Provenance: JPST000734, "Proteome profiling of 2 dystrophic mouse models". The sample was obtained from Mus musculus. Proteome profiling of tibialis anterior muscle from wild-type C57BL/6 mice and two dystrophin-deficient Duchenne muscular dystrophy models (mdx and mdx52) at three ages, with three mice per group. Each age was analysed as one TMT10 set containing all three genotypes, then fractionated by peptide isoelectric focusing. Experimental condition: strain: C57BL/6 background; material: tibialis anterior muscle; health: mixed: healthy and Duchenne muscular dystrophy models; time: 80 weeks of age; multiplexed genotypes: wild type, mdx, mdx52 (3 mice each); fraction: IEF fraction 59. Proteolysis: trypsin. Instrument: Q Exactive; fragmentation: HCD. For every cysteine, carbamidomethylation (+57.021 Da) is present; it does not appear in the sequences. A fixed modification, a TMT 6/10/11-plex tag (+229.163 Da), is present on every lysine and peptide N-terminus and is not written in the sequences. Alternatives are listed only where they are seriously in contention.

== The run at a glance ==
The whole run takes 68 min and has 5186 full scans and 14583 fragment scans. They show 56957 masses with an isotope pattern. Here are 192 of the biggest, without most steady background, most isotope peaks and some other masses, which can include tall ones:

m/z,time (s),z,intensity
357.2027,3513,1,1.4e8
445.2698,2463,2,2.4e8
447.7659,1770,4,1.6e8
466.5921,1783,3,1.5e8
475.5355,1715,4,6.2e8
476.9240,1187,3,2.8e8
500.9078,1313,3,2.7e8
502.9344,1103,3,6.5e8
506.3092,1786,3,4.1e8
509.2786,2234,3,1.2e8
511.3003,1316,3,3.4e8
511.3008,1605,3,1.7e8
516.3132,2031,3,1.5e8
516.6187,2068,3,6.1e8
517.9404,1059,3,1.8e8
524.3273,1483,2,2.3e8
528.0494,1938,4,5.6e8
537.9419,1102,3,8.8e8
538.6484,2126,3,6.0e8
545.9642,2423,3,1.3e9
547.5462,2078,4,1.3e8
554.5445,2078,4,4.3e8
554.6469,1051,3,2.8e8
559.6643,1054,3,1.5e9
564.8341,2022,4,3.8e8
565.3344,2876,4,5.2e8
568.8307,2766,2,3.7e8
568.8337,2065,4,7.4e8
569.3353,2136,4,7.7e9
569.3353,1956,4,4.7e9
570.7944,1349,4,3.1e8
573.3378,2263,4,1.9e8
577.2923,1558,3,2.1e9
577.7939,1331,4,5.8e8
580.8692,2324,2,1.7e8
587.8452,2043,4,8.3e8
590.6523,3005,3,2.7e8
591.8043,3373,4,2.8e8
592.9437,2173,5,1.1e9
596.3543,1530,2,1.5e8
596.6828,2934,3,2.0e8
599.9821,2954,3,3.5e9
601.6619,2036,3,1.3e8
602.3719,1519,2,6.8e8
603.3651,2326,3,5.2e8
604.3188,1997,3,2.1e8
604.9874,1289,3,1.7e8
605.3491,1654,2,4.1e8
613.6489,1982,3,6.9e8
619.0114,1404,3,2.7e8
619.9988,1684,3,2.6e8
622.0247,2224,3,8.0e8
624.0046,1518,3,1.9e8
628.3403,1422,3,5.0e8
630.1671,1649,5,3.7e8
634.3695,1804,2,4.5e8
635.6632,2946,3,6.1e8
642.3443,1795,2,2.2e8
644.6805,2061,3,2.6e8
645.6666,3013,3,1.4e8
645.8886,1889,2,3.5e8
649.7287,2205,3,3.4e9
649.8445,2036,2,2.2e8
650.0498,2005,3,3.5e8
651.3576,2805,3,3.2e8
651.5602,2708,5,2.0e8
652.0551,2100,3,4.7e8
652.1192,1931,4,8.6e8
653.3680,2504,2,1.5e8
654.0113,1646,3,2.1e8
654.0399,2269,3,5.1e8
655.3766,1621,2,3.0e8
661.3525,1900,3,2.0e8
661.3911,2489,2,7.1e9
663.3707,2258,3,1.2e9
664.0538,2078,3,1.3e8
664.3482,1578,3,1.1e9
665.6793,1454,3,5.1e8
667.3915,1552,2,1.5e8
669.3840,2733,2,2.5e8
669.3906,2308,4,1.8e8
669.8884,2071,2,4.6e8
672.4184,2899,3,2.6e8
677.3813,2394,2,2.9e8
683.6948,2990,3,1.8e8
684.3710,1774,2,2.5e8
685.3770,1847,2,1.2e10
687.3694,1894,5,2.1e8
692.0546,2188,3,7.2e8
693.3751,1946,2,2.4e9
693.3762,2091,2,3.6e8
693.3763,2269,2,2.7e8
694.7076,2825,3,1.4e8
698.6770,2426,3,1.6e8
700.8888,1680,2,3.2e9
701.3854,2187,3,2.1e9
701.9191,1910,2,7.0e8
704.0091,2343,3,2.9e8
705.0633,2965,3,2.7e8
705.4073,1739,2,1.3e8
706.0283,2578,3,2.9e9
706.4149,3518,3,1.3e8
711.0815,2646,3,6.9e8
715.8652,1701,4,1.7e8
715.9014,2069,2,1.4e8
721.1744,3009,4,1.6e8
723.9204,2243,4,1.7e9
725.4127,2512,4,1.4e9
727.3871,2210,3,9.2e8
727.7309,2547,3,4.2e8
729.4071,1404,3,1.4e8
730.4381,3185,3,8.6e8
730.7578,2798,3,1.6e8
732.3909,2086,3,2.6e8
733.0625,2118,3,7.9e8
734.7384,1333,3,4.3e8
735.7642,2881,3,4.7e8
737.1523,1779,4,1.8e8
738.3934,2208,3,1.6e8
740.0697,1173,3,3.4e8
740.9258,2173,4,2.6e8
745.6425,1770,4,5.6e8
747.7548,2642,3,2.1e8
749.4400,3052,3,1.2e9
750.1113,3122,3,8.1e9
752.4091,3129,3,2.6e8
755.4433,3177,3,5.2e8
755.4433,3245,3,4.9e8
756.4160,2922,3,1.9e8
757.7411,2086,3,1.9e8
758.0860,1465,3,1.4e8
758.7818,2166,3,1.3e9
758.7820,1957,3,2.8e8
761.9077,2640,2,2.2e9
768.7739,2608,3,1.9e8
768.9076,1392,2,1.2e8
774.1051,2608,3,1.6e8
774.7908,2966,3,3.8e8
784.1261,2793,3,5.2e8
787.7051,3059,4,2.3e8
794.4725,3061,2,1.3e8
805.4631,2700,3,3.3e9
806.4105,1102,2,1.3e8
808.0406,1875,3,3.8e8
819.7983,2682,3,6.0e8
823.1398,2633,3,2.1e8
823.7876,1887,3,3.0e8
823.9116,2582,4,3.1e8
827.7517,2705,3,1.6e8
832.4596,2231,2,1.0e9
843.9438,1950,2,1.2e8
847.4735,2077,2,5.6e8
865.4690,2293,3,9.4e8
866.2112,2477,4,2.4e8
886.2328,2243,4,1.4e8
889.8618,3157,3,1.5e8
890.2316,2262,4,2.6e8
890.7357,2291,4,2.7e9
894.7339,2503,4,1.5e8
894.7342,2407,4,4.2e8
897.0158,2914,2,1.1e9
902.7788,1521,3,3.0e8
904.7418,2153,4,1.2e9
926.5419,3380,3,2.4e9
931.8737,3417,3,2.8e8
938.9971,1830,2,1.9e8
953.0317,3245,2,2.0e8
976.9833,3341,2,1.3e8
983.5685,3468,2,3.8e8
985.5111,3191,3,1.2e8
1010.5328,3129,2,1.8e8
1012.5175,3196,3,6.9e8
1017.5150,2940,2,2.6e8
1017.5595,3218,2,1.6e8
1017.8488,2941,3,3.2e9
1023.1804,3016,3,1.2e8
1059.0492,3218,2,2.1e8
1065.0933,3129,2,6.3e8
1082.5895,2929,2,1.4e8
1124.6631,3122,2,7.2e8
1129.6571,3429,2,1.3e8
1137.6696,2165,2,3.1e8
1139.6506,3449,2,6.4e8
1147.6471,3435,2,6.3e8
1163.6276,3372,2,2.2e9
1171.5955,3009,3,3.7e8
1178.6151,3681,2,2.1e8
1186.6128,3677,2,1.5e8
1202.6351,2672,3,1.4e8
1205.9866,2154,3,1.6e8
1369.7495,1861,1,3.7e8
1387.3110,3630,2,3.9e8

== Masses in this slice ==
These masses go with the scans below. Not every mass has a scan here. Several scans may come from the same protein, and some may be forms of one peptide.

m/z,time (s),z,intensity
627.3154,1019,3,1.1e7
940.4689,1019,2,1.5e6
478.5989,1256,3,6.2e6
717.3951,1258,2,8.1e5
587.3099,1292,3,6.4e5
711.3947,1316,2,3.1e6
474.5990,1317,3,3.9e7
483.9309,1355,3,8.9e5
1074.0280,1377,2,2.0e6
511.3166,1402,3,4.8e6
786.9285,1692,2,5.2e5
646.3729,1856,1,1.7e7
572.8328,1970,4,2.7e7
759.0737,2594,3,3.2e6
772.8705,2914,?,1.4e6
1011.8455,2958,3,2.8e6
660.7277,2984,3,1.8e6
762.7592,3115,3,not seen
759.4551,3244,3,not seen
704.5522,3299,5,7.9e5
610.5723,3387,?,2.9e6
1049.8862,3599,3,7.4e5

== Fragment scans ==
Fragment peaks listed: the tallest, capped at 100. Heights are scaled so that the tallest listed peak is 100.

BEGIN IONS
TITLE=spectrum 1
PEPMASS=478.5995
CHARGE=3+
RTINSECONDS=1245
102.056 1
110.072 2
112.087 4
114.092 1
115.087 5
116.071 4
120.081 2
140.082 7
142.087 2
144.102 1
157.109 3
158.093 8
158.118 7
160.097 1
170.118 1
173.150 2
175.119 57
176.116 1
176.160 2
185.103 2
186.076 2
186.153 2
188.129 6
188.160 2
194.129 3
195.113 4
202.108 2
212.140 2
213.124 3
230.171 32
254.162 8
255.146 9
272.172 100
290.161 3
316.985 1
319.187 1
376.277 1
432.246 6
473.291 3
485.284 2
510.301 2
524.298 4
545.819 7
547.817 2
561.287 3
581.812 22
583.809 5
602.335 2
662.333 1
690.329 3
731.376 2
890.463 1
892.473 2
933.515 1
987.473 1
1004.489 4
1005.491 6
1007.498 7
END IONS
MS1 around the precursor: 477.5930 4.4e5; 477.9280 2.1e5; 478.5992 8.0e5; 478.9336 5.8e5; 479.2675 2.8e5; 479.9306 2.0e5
Interpreted peaks: immonium E 102.056 | immonium R-17 112.087 | y1-18 157.109 | y1-17 158.093 | y1 175.119 | cleaved tag 230.171 | y2-18 254.162 | y2-17 255.146 | y2 272.172 | b1 432.246 | int(KD) 473.291 | b4(2+) 524.298 | b2 561.287 | b5(2+) 581.812 | int(EKD) 602.335 | a3 662.333 | b3 690.329 | int(EEKD) 731.376
Best hit: W[+15.9949]EEKDPR
Certainty: 0.90

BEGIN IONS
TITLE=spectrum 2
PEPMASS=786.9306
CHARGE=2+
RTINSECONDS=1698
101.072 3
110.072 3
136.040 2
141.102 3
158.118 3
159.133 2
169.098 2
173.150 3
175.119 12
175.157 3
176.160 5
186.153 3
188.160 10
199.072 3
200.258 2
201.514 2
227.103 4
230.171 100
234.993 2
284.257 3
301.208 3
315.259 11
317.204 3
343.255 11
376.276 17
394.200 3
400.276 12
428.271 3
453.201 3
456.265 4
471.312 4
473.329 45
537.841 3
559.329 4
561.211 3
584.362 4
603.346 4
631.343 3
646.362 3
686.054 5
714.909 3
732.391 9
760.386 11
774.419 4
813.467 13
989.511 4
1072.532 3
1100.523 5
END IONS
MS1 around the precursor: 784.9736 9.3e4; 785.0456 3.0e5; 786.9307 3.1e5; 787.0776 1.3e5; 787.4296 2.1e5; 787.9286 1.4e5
Interpreted peaks: cleaved tag 230.171 | a1 315.259 | b1 343.255 | y1 376.276 | b2 400.276 | b3 471.312 | y2 473.329 | y3-18 584.362 | a4 603.346 | b4 631.343 | a5 732.391 | b5 760.386 | y5 813.467 | a8 1072.532 | b8 1100.523
Best hit: IGACEPNEPK
Certainty: 0.99

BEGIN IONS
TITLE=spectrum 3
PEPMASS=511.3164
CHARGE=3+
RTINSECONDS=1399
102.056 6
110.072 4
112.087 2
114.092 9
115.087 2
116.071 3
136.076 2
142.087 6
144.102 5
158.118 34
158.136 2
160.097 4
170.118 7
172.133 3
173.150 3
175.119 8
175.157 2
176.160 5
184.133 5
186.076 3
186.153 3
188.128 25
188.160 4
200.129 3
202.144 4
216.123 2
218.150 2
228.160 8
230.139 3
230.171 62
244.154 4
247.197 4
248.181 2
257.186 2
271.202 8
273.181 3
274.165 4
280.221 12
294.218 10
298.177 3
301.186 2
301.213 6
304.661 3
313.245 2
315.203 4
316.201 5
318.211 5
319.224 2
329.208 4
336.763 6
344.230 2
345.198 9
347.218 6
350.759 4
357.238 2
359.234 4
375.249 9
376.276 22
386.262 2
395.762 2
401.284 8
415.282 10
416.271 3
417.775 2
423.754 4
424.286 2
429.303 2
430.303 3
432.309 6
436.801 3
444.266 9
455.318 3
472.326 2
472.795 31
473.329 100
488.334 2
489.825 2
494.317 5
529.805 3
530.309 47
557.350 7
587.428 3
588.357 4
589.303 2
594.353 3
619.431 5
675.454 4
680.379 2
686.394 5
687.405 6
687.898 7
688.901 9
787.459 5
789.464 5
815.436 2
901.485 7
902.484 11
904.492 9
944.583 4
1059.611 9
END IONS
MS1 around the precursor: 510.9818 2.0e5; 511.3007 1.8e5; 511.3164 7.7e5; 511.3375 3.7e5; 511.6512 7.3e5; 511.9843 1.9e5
Interpreted peaks: immonium E 102.056 | cleaved tag 230.171 | b1(2+) 294.218 | b2(2+) 350.759 | y1 376.276 | b3(2+) 415.282 | y2-18 455.318 | b4(2+) 472.795 | y2 473.329 | b5(2+) 530.309 | b1 587.428 | y3 588.357 | b4 944.583 | b5 1059.611
Best hit: KLEDN[+0.9840]PK
Certainty: 0.99

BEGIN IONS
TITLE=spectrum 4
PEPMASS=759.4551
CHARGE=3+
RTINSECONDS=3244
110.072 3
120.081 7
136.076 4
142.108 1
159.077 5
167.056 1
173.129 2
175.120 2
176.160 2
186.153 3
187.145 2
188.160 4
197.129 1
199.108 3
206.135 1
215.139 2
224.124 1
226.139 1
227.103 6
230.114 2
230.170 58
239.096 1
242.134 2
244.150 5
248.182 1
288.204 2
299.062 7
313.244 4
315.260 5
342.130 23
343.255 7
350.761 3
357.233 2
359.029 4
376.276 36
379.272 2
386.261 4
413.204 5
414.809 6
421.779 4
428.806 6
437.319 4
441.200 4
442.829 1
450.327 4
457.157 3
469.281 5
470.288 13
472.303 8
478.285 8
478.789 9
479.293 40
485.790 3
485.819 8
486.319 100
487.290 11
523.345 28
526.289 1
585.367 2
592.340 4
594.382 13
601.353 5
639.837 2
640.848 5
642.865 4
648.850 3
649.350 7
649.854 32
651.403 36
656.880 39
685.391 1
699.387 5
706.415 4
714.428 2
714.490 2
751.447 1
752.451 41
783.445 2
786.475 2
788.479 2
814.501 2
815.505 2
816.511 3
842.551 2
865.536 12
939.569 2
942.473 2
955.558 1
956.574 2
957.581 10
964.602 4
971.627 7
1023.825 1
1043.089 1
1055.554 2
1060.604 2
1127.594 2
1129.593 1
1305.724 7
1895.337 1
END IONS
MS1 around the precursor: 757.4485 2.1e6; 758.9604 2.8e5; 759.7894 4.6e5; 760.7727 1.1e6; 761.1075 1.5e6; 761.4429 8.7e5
Interpreted peaks: no ion series assigned
Best hit: no confident match

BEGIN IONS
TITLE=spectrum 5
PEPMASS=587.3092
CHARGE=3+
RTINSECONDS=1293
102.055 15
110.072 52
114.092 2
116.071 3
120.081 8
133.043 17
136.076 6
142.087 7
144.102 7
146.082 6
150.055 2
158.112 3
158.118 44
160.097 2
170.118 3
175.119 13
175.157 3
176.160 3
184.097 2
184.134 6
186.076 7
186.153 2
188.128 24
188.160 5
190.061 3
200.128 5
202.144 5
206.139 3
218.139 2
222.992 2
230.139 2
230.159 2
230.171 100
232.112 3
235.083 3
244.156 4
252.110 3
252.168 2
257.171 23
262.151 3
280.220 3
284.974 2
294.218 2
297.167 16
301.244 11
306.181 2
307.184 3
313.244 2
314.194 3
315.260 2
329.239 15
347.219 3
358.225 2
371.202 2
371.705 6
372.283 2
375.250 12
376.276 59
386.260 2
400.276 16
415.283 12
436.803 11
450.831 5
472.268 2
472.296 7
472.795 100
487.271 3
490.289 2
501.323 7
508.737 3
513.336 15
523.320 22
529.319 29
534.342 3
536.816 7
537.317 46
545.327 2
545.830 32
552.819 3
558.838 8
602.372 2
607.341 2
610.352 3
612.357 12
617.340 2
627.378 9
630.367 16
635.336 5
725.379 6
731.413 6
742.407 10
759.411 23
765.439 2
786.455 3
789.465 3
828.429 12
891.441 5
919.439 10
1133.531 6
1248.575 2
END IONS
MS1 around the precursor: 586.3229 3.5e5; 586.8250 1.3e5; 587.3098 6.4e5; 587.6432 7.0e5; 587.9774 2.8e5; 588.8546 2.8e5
Interpreted peaks: immonium E 102.055 | immonium H 110.072 | immonium C(cam) 133.043 | cleaved tag 230.171 | y2(2+) 257.171 | a1 301.244 | y3(2+) 314.194 | b1 329.239 | y4(2+) 371.705 | a2 372.283 | y1 376.276 | b2 400.276 | a3 501.323 | y2 513.336 | b3 529.319 | a4 602.372 | y3-17 610.352 | b4-18 612.357 | y3 627.378 | b4 630.367 | y4-17 725.379 | a5 731.413 | y4 742.407 | b5 759.411 | a6 891.441 | b6 919.439 | b8 1133.531
Best hit: VAETECVDNHK
Certainty: 0.99

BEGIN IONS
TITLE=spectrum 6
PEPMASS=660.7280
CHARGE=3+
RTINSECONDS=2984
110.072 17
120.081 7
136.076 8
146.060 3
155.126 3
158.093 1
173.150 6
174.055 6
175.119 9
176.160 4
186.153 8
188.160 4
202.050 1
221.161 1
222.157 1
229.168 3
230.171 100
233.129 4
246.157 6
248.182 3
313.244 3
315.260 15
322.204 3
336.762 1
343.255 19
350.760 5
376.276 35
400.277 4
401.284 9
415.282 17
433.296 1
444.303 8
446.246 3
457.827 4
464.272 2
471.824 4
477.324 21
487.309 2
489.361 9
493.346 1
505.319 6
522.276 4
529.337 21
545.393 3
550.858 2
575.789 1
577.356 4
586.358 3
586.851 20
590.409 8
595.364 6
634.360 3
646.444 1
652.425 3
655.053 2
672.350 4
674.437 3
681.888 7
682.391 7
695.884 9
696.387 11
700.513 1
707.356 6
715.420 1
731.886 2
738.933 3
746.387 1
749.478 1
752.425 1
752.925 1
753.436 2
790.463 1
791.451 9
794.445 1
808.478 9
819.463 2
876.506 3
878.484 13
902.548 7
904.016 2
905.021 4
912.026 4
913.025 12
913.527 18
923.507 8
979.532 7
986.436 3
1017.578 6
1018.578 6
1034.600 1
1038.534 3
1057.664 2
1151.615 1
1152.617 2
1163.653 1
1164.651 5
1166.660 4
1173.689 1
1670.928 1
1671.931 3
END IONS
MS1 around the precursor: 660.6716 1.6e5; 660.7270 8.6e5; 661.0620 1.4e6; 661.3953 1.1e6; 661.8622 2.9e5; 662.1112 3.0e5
Interpreted peaks: cleaved tag 230.171 | a1 315.260 | b1 343.255 | b2(2+) 350.760 | y1 376.276 | b3(2+) 415.282 | b4(2+) 471.824 | y2 477.324 | b5(2+) 529.337 | b6(2+) 586.851 | y3 590.409 | precursor-17(3+) 655.053 | b7(2+) 695.884 | b7(2+)+i 696.387 | b2 700.513 | int(KELD) 715.420 | b8(2+) 752.425 | b8(2+)+i 752.925 | y4-18 790.463 | y4-17 791.451 | b9-17(2+) 794.445 | y4 808.478 | y9(2+) 819.463 | y5 923.507 | y6 1038.534 | b5 1057.664 | y7 1151.615
Best hit: LKELDDW[+31.9898]LTK
Certainty: 0.90

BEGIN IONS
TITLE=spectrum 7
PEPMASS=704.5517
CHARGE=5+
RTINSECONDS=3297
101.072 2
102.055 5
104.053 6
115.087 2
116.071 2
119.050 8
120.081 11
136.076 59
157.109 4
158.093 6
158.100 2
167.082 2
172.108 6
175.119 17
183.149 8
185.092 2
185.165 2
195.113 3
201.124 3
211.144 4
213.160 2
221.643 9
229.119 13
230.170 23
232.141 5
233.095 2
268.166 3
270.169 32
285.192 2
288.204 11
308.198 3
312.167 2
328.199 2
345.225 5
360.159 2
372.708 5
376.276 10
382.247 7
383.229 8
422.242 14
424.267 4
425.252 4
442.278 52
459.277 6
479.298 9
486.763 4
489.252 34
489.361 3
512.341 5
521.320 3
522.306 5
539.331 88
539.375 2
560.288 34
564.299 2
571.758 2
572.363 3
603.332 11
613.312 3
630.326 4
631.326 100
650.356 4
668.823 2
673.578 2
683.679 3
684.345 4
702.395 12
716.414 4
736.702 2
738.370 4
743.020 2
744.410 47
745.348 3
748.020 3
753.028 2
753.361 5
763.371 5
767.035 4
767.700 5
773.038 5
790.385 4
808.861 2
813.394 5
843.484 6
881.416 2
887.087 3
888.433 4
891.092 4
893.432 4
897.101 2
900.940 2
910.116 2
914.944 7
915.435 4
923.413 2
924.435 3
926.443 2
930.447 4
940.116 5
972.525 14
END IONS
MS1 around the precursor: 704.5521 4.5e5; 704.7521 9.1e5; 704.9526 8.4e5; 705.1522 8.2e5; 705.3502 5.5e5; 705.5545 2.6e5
Interpreted peaks: immonium Q 101.072 | immonium E 102.055 | immonium M 104.053 | immonium F 120.081 | immonium Y 136.076 | y1-18 157.109 | y1-17 158.093 | y1 175.119 | int(PL-28) 183.149 | int(IV-28) 185.165 | int(PP) 195.113 | int(VE-28) 201.124 | int(PL) 211.144 | int(IV) 213.160 | y4(2+) 221.643 | int(VE) 229.119 | cleaved tag 230.170 | y2 232.141 | int(PLG) 268.166 | y5(2+) 270.169 | int(PPL) 308.198 | y3-17 328.199 | y3 345.225 | int(VEM) 360.159 | y4-18 424.267 | y4-17 425.252 | y4 442.278 | b3 489.252 | int(PGK) 512.341 | y5-17 522.306 | y5 539.331 | b4 560.288 | a5 603.332 | b5-18 613.312 | b5 631.326 | y6 702.395 | a6 716.414 | b6 744.410 | y18(3+) 773.038 | b7 843.484 | b8 972.525
Best hit: SGDAAIVEMVPGKPMCVESFSQYPPLGR + a calcium ion in place of two protons (+37.947 Da) (site open)
Certainty: 0.40

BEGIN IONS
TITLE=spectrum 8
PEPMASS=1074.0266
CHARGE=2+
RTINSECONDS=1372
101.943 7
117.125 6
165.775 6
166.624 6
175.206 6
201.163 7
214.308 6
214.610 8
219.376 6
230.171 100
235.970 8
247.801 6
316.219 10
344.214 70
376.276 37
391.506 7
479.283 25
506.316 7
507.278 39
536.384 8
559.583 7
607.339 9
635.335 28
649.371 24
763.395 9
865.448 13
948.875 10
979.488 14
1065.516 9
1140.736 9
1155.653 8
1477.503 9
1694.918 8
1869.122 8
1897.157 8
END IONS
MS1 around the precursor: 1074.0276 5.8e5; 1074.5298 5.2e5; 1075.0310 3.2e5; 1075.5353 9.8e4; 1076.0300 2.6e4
Interpreted peaks: cleaved tag 230.171 | a1 316.219 | b1 344.214 | y1 376.276 | a2 479.283 | b2 507.278 | a3 607.339 | b3 635.335 | y4 649.371 | b4 763.395 | y6 865.448 | y7 979.488 | precursor-17(2+) 1065.516
Best hit: NYQQNYQNSESGEK
Certainty: 0.99

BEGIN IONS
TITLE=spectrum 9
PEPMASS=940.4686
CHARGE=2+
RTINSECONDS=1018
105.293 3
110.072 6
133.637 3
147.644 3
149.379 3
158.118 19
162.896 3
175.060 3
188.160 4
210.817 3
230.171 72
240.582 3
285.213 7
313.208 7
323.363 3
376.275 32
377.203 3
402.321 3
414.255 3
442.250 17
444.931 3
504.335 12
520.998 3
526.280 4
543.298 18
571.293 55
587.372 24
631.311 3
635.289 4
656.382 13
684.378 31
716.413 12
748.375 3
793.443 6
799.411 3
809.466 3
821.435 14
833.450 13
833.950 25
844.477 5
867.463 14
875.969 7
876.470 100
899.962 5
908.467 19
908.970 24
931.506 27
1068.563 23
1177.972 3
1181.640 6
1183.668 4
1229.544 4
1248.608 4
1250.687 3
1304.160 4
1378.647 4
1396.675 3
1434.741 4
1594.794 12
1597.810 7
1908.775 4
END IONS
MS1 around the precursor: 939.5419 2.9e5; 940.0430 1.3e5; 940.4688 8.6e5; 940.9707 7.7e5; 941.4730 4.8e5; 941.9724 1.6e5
Interpreted peaks: immonium H 110.072 | cleaved tag 230.171 | y1 376.275 | b1 377.203 | b2-64 442.250 | y2 504.335 | b3-64 571.293 | y3-64 587.372 | b3 635.289 | b4-64 684.378 | y4-64 716.413 | b4 748.375 | b5-64 821.435 | y5 908.467 | y6-64 931.506 | y7-64 1068.563 | y8-64 1181.640 | b8 1229.544
Best hit: M[+15.9949]EELHSQEM[+15.9949]QK
Certainty: 0.90

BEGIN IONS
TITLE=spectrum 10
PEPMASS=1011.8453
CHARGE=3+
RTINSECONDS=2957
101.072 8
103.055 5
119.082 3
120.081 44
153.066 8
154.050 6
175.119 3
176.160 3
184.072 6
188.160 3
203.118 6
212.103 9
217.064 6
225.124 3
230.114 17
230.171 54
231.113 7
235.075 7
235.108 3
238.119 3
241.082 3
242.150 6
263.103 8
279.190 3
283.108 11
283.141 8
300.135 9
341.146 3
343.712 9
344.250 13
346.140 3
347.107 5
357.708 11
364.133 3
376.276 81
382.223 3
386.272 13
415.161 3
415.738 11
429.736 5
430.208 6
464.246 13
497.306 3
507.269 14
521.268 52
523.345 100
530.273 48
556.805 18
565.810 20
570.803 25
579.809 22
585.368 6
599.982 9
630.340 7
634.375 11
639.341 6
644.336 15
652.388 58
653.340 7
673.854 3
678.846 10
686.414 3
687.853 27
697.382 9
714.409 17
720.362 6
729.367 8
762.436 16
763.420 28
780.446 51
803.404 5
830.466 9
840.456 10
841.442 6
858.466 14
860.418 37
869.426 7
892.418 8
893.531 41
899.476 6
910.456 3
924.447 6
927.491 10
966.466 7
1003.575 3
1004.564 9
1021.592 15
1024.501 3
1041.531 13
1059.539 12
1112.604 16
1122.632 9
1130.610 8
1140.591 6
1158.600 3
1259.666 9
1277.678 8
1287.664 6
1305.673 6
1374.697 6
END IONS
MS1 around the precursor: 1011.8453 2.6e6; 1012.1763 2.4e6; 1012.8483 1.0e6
Interpreted peaks: no ion series assigned
Best hit: no peptide assigned

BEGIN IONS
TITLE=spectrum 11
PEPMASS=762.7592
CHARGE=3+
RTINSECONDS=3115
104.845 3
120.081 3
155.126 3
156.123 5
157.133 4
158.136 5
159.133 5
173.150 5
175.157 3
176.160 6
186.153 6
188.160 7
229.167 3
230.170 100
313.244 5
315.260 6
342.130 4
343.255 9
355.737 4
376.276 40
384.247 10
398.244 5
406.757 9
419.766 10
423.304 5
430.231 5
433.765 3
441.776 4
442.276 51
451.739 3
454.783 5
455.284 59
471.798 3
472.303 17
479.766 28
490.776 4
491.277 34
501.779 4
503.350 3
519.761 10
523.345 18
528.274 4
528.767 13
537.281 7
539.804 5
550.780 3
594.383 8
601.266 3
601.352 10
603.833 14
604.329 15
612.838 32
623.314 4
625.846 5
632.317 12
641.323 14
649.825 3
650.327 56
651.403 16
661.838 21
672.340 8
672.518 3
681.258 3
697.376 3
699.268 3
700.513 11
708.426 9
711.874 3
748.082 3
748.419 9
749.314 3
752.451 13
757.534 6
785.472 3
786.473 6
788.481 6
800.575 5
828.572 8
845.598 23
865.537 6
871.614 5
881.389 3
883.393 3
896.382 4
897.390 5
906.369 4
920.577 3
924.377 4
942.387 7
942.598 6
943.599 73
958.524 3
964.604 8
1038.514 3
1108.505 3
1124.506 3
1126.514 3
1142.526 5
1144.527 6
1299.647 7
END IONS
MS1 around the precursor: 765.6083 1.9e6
Interpreted peaks: immonium F 120.081 | cleaved tag 230.170 | a1 315.260 | b1 343.255 | y1 376.276 | b5(2+) 472.303 | y2 523.345 | y3 594.383 | int(KGAD) 601.352 | b7(2+) 604.329 | y4 651.403 | b8(2+) 661.838 | y10(2+) 672.340 | a2 672.518 | b2 700.513 | y5 752.451 | b3 757.534 | a4 800.575 | b4 828.572 | y6 865.537 | b5 943.599 | y7 964.604
Best hit: LKGADPEDVITGAFK, carrying a calcium ion in place of two protons (+37.947 Da) at an undetermined site
Certainty: 0.90

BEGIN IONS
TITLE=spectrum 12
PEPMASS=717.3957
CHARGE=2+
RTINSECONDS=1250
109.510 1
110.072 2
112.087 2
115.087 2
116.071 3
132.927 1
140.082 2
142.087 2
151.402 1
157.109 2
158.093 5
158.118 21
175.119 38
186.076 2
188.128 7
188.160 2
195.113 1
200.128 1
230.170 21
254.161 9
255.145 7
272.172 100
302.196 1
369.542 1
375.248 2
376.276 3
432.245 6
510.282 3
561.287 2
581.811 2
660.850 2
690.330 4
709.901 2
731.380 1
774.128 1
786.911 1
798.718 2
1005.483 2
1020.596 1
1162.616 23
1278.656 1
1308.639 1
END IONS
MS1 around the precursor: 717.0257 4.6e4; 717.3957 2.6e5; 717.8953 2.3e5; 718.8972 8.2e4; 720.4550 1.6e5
Same neutral mass as scan 1, in a different charge state and at about the same time. Shared peaks include scan 1's b1, b2, b3, b5(2+), y1 and y2.
Interpreted peaks: immonium R-17 112.087 | y1-18 157.109 | y1-17 158.093 | y1 175.119 | cleaved tag 230.170 | y2-18 254.161 | y2-17 255.145 | y2 272.172 | b1 432.245 | b2 561.287 | b5(2+) 581.811 | b3 690.330 | int(EEKD) 731.380 | b5 1162.616
Best hit: W[+15.9949]EEKDPR
Certainty: 0.90

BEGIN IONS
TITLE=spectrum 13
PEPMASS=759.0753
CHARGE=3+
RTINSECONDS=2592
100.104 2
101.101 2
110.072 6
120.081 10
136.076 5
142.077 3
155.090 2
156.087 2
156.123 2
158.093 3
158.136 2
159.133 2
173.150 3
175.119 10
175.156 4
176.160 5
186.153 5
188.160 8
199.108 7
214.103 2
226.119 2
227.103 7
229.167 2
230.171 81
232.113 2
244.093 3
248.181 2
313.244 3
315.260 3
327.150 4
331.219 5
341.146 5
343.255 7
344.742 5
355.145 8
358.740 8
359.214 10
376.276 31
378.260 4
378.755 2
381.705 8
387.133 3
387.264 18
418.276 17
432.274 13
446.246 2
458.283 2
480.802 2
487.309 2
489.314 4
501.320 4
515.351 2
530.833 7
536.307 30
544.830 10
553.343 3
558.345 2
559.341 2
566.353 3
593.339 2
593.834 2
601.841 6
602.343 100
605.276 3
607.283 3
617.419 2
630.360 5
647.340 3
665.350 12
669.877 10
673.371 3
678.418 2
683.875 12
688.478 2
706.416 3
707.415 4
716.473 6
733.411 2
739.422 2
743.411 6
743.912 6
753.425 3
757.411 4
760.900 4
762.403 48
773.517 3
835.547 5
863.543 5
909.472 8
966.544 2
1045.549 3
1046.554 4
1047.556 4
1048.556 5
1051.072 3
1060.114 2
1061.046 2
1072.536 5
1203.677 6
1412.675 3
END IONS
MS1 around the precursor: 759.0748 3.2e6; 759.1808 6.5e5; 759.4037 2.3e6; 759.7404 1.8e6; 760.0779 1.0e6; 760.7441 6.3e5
Interpreted peaks: immonium F 120.081 | immonium Y 136.076 | int(PE-28) 199.108 | int(PQ) 226.119 | int(PE) 227.103 | cleaved tag 230.171 | int(QD) 244.093 | a1 331.219 | int(PQD) 341.146 | b2(2+) 358.740 | b1 359.214 | y1 376.276 | y4(2+) 381.705 | int(PEC) 387.133 | b3(2+) 432.274 | b4(2+) 480.802 | y2 536.307 | b5(2+) 544.830 | b6-18(2+) 593.339 | b6-17(2+) 593.834 | b6(2+) 602.343 | y3-18 647.340 | y3 665.350 | b7(2+) 683.875 | a2 688.478 | b2 716.473 | b8(2+) 757.411 | y4 762.403 | a3 835.547 | b3 863.543 | y5 909.472 | y6 1072.536 | b6 1203.677 | y9 1412.675
Best hit: EKFPQDYFPECK
Certainty: 0.99

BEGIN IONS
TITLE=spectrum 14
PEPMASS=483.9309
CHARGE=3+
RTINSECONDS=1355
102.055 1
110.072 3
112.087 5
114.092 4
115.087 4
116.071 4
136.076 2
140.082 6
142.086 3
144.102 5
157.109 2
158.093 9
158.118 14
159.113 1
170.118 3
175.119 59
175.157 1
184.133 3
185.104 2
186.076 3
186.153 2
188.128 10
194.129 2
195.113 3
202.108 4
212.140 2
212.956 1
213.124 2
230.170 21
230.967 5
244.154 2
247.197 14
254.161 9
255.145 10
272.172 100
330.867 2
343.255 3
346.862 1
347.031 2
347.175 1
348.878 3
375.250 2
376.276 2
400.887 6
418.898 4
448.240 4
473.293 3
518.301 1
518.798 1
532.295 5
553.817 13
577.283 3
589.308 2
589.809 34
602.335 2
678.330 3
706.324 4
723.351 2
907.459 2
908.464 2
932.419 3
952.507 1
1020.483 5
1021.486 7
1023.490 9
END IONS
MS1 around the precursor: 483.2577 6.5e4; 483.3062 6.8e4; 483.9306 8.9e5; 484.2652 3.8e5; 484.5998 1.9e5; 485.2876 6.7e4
Against scan 12, the neutral mass is about 15.99 Da heavier. Shared peaks include that scan's y1 and y2. Shifted by that mass, divided by the ion's charge: that scan's b1 to 448.240, b2 to 577.283, b3 to 706.324, b5(2+) to 589.809.
Interpreted peaks: immonium E 102.055 | immonium R-17 112.087 | y1-18 157.109 | y1-17 158.093 | y1 175.119 | cleaved tag 230.170 | y2-18 254.161 | y2-17 255.145 | y2 272.172 | b1 448.240 | int(KD) 473.293 | b4(2+) 532.295 | b2 577.283 | b5(2+) 589.809 | int(EKD) 602.335 | a3 678.330 | b3 706.324
Best hit: W[+31.9898]EEKDPR
Certainty: 0.90

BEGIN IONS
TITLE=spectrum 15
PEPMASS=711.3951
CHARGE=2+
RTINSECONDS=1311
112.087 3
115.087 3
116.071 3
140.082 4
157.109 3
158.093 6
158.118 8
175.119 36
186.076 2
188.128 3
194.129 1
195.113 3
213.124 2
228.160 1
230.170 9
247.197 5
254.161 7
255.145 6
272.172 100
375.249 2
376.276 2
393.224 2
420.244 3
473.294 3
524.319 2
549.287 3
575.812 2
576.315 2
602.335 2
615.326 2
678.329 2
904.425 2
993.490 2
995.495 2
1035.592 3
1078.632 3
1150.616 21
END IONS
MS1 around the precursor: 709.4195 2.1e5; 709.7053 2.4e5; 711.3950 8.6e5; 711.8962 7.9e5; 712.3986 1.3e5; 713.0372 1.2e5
Relative to scan 1, the neutral mass is about 12.00 Da lighter. Shared peaks include scan 1's y1 and y2. Moved by the same mass, divided by the ion's charge: that scan's b1 to 420.244, b2 to 549.287, b3 to 678.329, b5(2+) to 575.812.
Interpreted peaks: immonium R-17 112.087 | y1-18 157.109 | y1-17 158.093 | y1 175.119 | cleaved tag 230.170 | y2-18 254.161 | y2-17 255.145 | y2 272.172 | b1 420.244 | int(KD) 473.294 | b2 549.287 | b5(2+) 575.812 | b5(2+)+i 576.315 | int(EKD) 602.335 | b3 678.329 | b4 1035.592 | b5 1150.616
Best hit: W[+3.9949]EEKDPR
Certainty: 0.90

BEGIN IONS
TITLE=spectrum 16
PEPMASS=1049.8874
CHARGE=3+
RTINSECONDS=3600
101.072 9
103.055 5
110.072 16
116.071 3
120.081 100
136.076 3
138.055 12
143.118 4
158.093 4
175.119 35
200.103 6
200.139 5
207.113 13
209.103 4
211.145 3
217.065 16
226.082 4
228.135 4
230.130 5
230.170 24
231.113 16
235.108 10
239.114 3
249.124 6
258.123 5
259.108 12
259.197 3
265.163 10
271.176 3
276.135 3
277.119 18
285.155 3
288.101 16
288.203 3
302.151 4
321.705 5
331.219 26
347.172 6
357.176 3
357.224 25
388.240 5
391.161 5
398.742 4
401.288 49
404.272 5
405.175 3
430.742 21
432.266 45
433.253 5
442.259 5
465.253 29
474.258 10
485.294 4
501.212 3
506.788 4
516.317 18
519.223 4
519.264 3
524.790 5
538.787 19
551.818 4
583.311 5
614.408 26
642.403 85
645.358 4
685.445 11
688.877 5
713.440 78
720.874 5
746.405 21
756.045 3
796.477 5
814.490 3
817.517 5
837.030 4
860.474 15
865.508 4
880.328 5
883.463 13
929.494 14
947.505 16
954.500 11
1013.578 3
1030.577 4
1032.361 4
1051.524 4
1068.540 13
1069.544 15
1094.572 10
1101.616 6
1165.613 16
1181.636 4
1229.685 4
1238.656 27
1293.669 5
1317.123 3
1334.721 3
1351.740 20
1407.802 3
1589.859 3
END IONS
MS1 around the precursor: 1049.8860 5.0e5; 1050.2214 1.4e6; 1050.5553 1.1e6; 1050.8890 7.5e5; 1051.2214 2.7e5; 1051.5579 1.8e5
Interpreted peaks: immonium Q 101.072 | immonium H 110.072 | immonium F 120.081 | y1-17 158.093 | y1 175.119 | int(AQ) 200.103 | int(NI-28) 200.139 | int(SF-28) 207.113 | int(AH) 209.103 | int(PI) 211.145 | int(NI) 228.135 | cleaved tag 230.170 | int(SF) 235.108 | int(HT) 239.114 | int(FE-28) 249.124 | int(FE-18) 259.108 | y2-17 271.176 | int(QF) 276.135 | int(FE) 277.119 | int(GIN) 285.155 | y2 288.203 | b1 331.219 | int(FAQ) 347.172 | int(ENI) 357.176 | int(FEN) 391.161 | y3 401.288 | a2 404.272 | int(QFE) 405.175 | b2 432.266 | y4 516.317 | int(QFEN) 519.223 | a4 614.408 | b4 642.403 | y5 645.358 | a5 685.445 | b5 713.440 | y6 746.405 | b6-64 796.477 | b6 860.474 | y7 883.463 | b7-18 929.494 | b7 947.505 | y8 954.500 | b8-64 1030.577 | y9-17 1051.524 | y9 1068.540 | y9+i 1069.544 | b8 1094.572 | b9-64 1101.616 | b9 1165.613 | y10 1181.636 | y11 1238.656 | b10 1293.669 | y12 1351.740
Best hit: TTPIAM[+15.9949]SFAQFENILGINAHTEDLLR
Certainty: 0.99

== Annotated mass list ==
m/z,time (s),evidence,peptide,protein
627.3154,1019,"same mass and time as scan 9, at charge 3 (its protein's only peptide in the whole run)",M[+15.9949]EELHSQEM[+15.9949]QK,Sfpq (rests on one peptide)
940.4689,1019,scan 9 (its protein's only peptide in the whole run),M[+15.9949]EELHSQEM[+15.9949]QK,Sfpq (rests on one peptide)
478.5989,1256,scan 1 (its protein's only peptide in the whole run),W[+15.9949]EEKDPR,Ndufa8 (rests on one peptide)
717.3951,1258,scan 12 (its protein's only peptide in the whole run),W[+15.9949]EEKDPR,Ndufa8 (rests on one peptide)
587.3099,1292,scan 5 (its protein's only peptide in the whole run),VAETECVDNHK,Crybg3 (rests on one peptide)
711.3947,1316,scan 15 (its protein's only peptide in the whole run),W[+3.9949]EEKDPR,Ndufa8 (rests on one peptide)
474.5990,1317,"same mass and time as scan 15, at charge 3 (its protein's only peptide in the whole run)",W[+3.9949]EEKDPR,Ndufa8 (rests on one peptide)
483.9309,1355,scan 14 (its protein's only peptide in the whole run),W[+31.9898]EEKDPR,Ndufa8 (rests on one peptide)
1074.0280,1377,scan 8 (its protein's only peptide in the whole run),NYQQNYQNSESGEK,Ybx1 (rests on one peptide)
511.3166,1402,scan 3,KLEDN[+0.9840]PK,Eef1a2
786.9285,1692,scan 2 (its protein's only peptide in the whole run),IGACEPNEPK,Dhx29 (rests on one peptide)
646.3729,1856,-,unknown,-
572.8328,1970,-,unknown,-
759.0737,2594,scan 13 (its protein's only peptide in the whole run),EKFPQDYFPECK,Inpp5a (rests on one peptide)
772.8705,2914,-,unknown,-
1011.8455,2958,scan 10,unknown,-
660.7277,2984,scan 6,LKELDDW[+31.9898]LTK,Dmd
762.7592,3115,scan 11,LKGADPEDVITGAFK with a calcium ion in place of two protons (+37.947 Da); the site is not settled,Myl11
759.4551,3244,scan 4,unknown,-
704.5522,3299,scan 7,"SGDAAIVEMVPGKPMCVESFSQYPPLGR plus a calcium ion in place of two protons (+37.947 Da), site not determined (only a guess)","Eef1a2, if the peptide is right"
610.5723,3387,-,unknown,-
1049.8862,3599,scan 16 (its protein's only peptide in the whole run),TTPIAM[+15.9949]SFAQFENILGINAHTEDLLR,Gpcpd1 (rests on one peptide)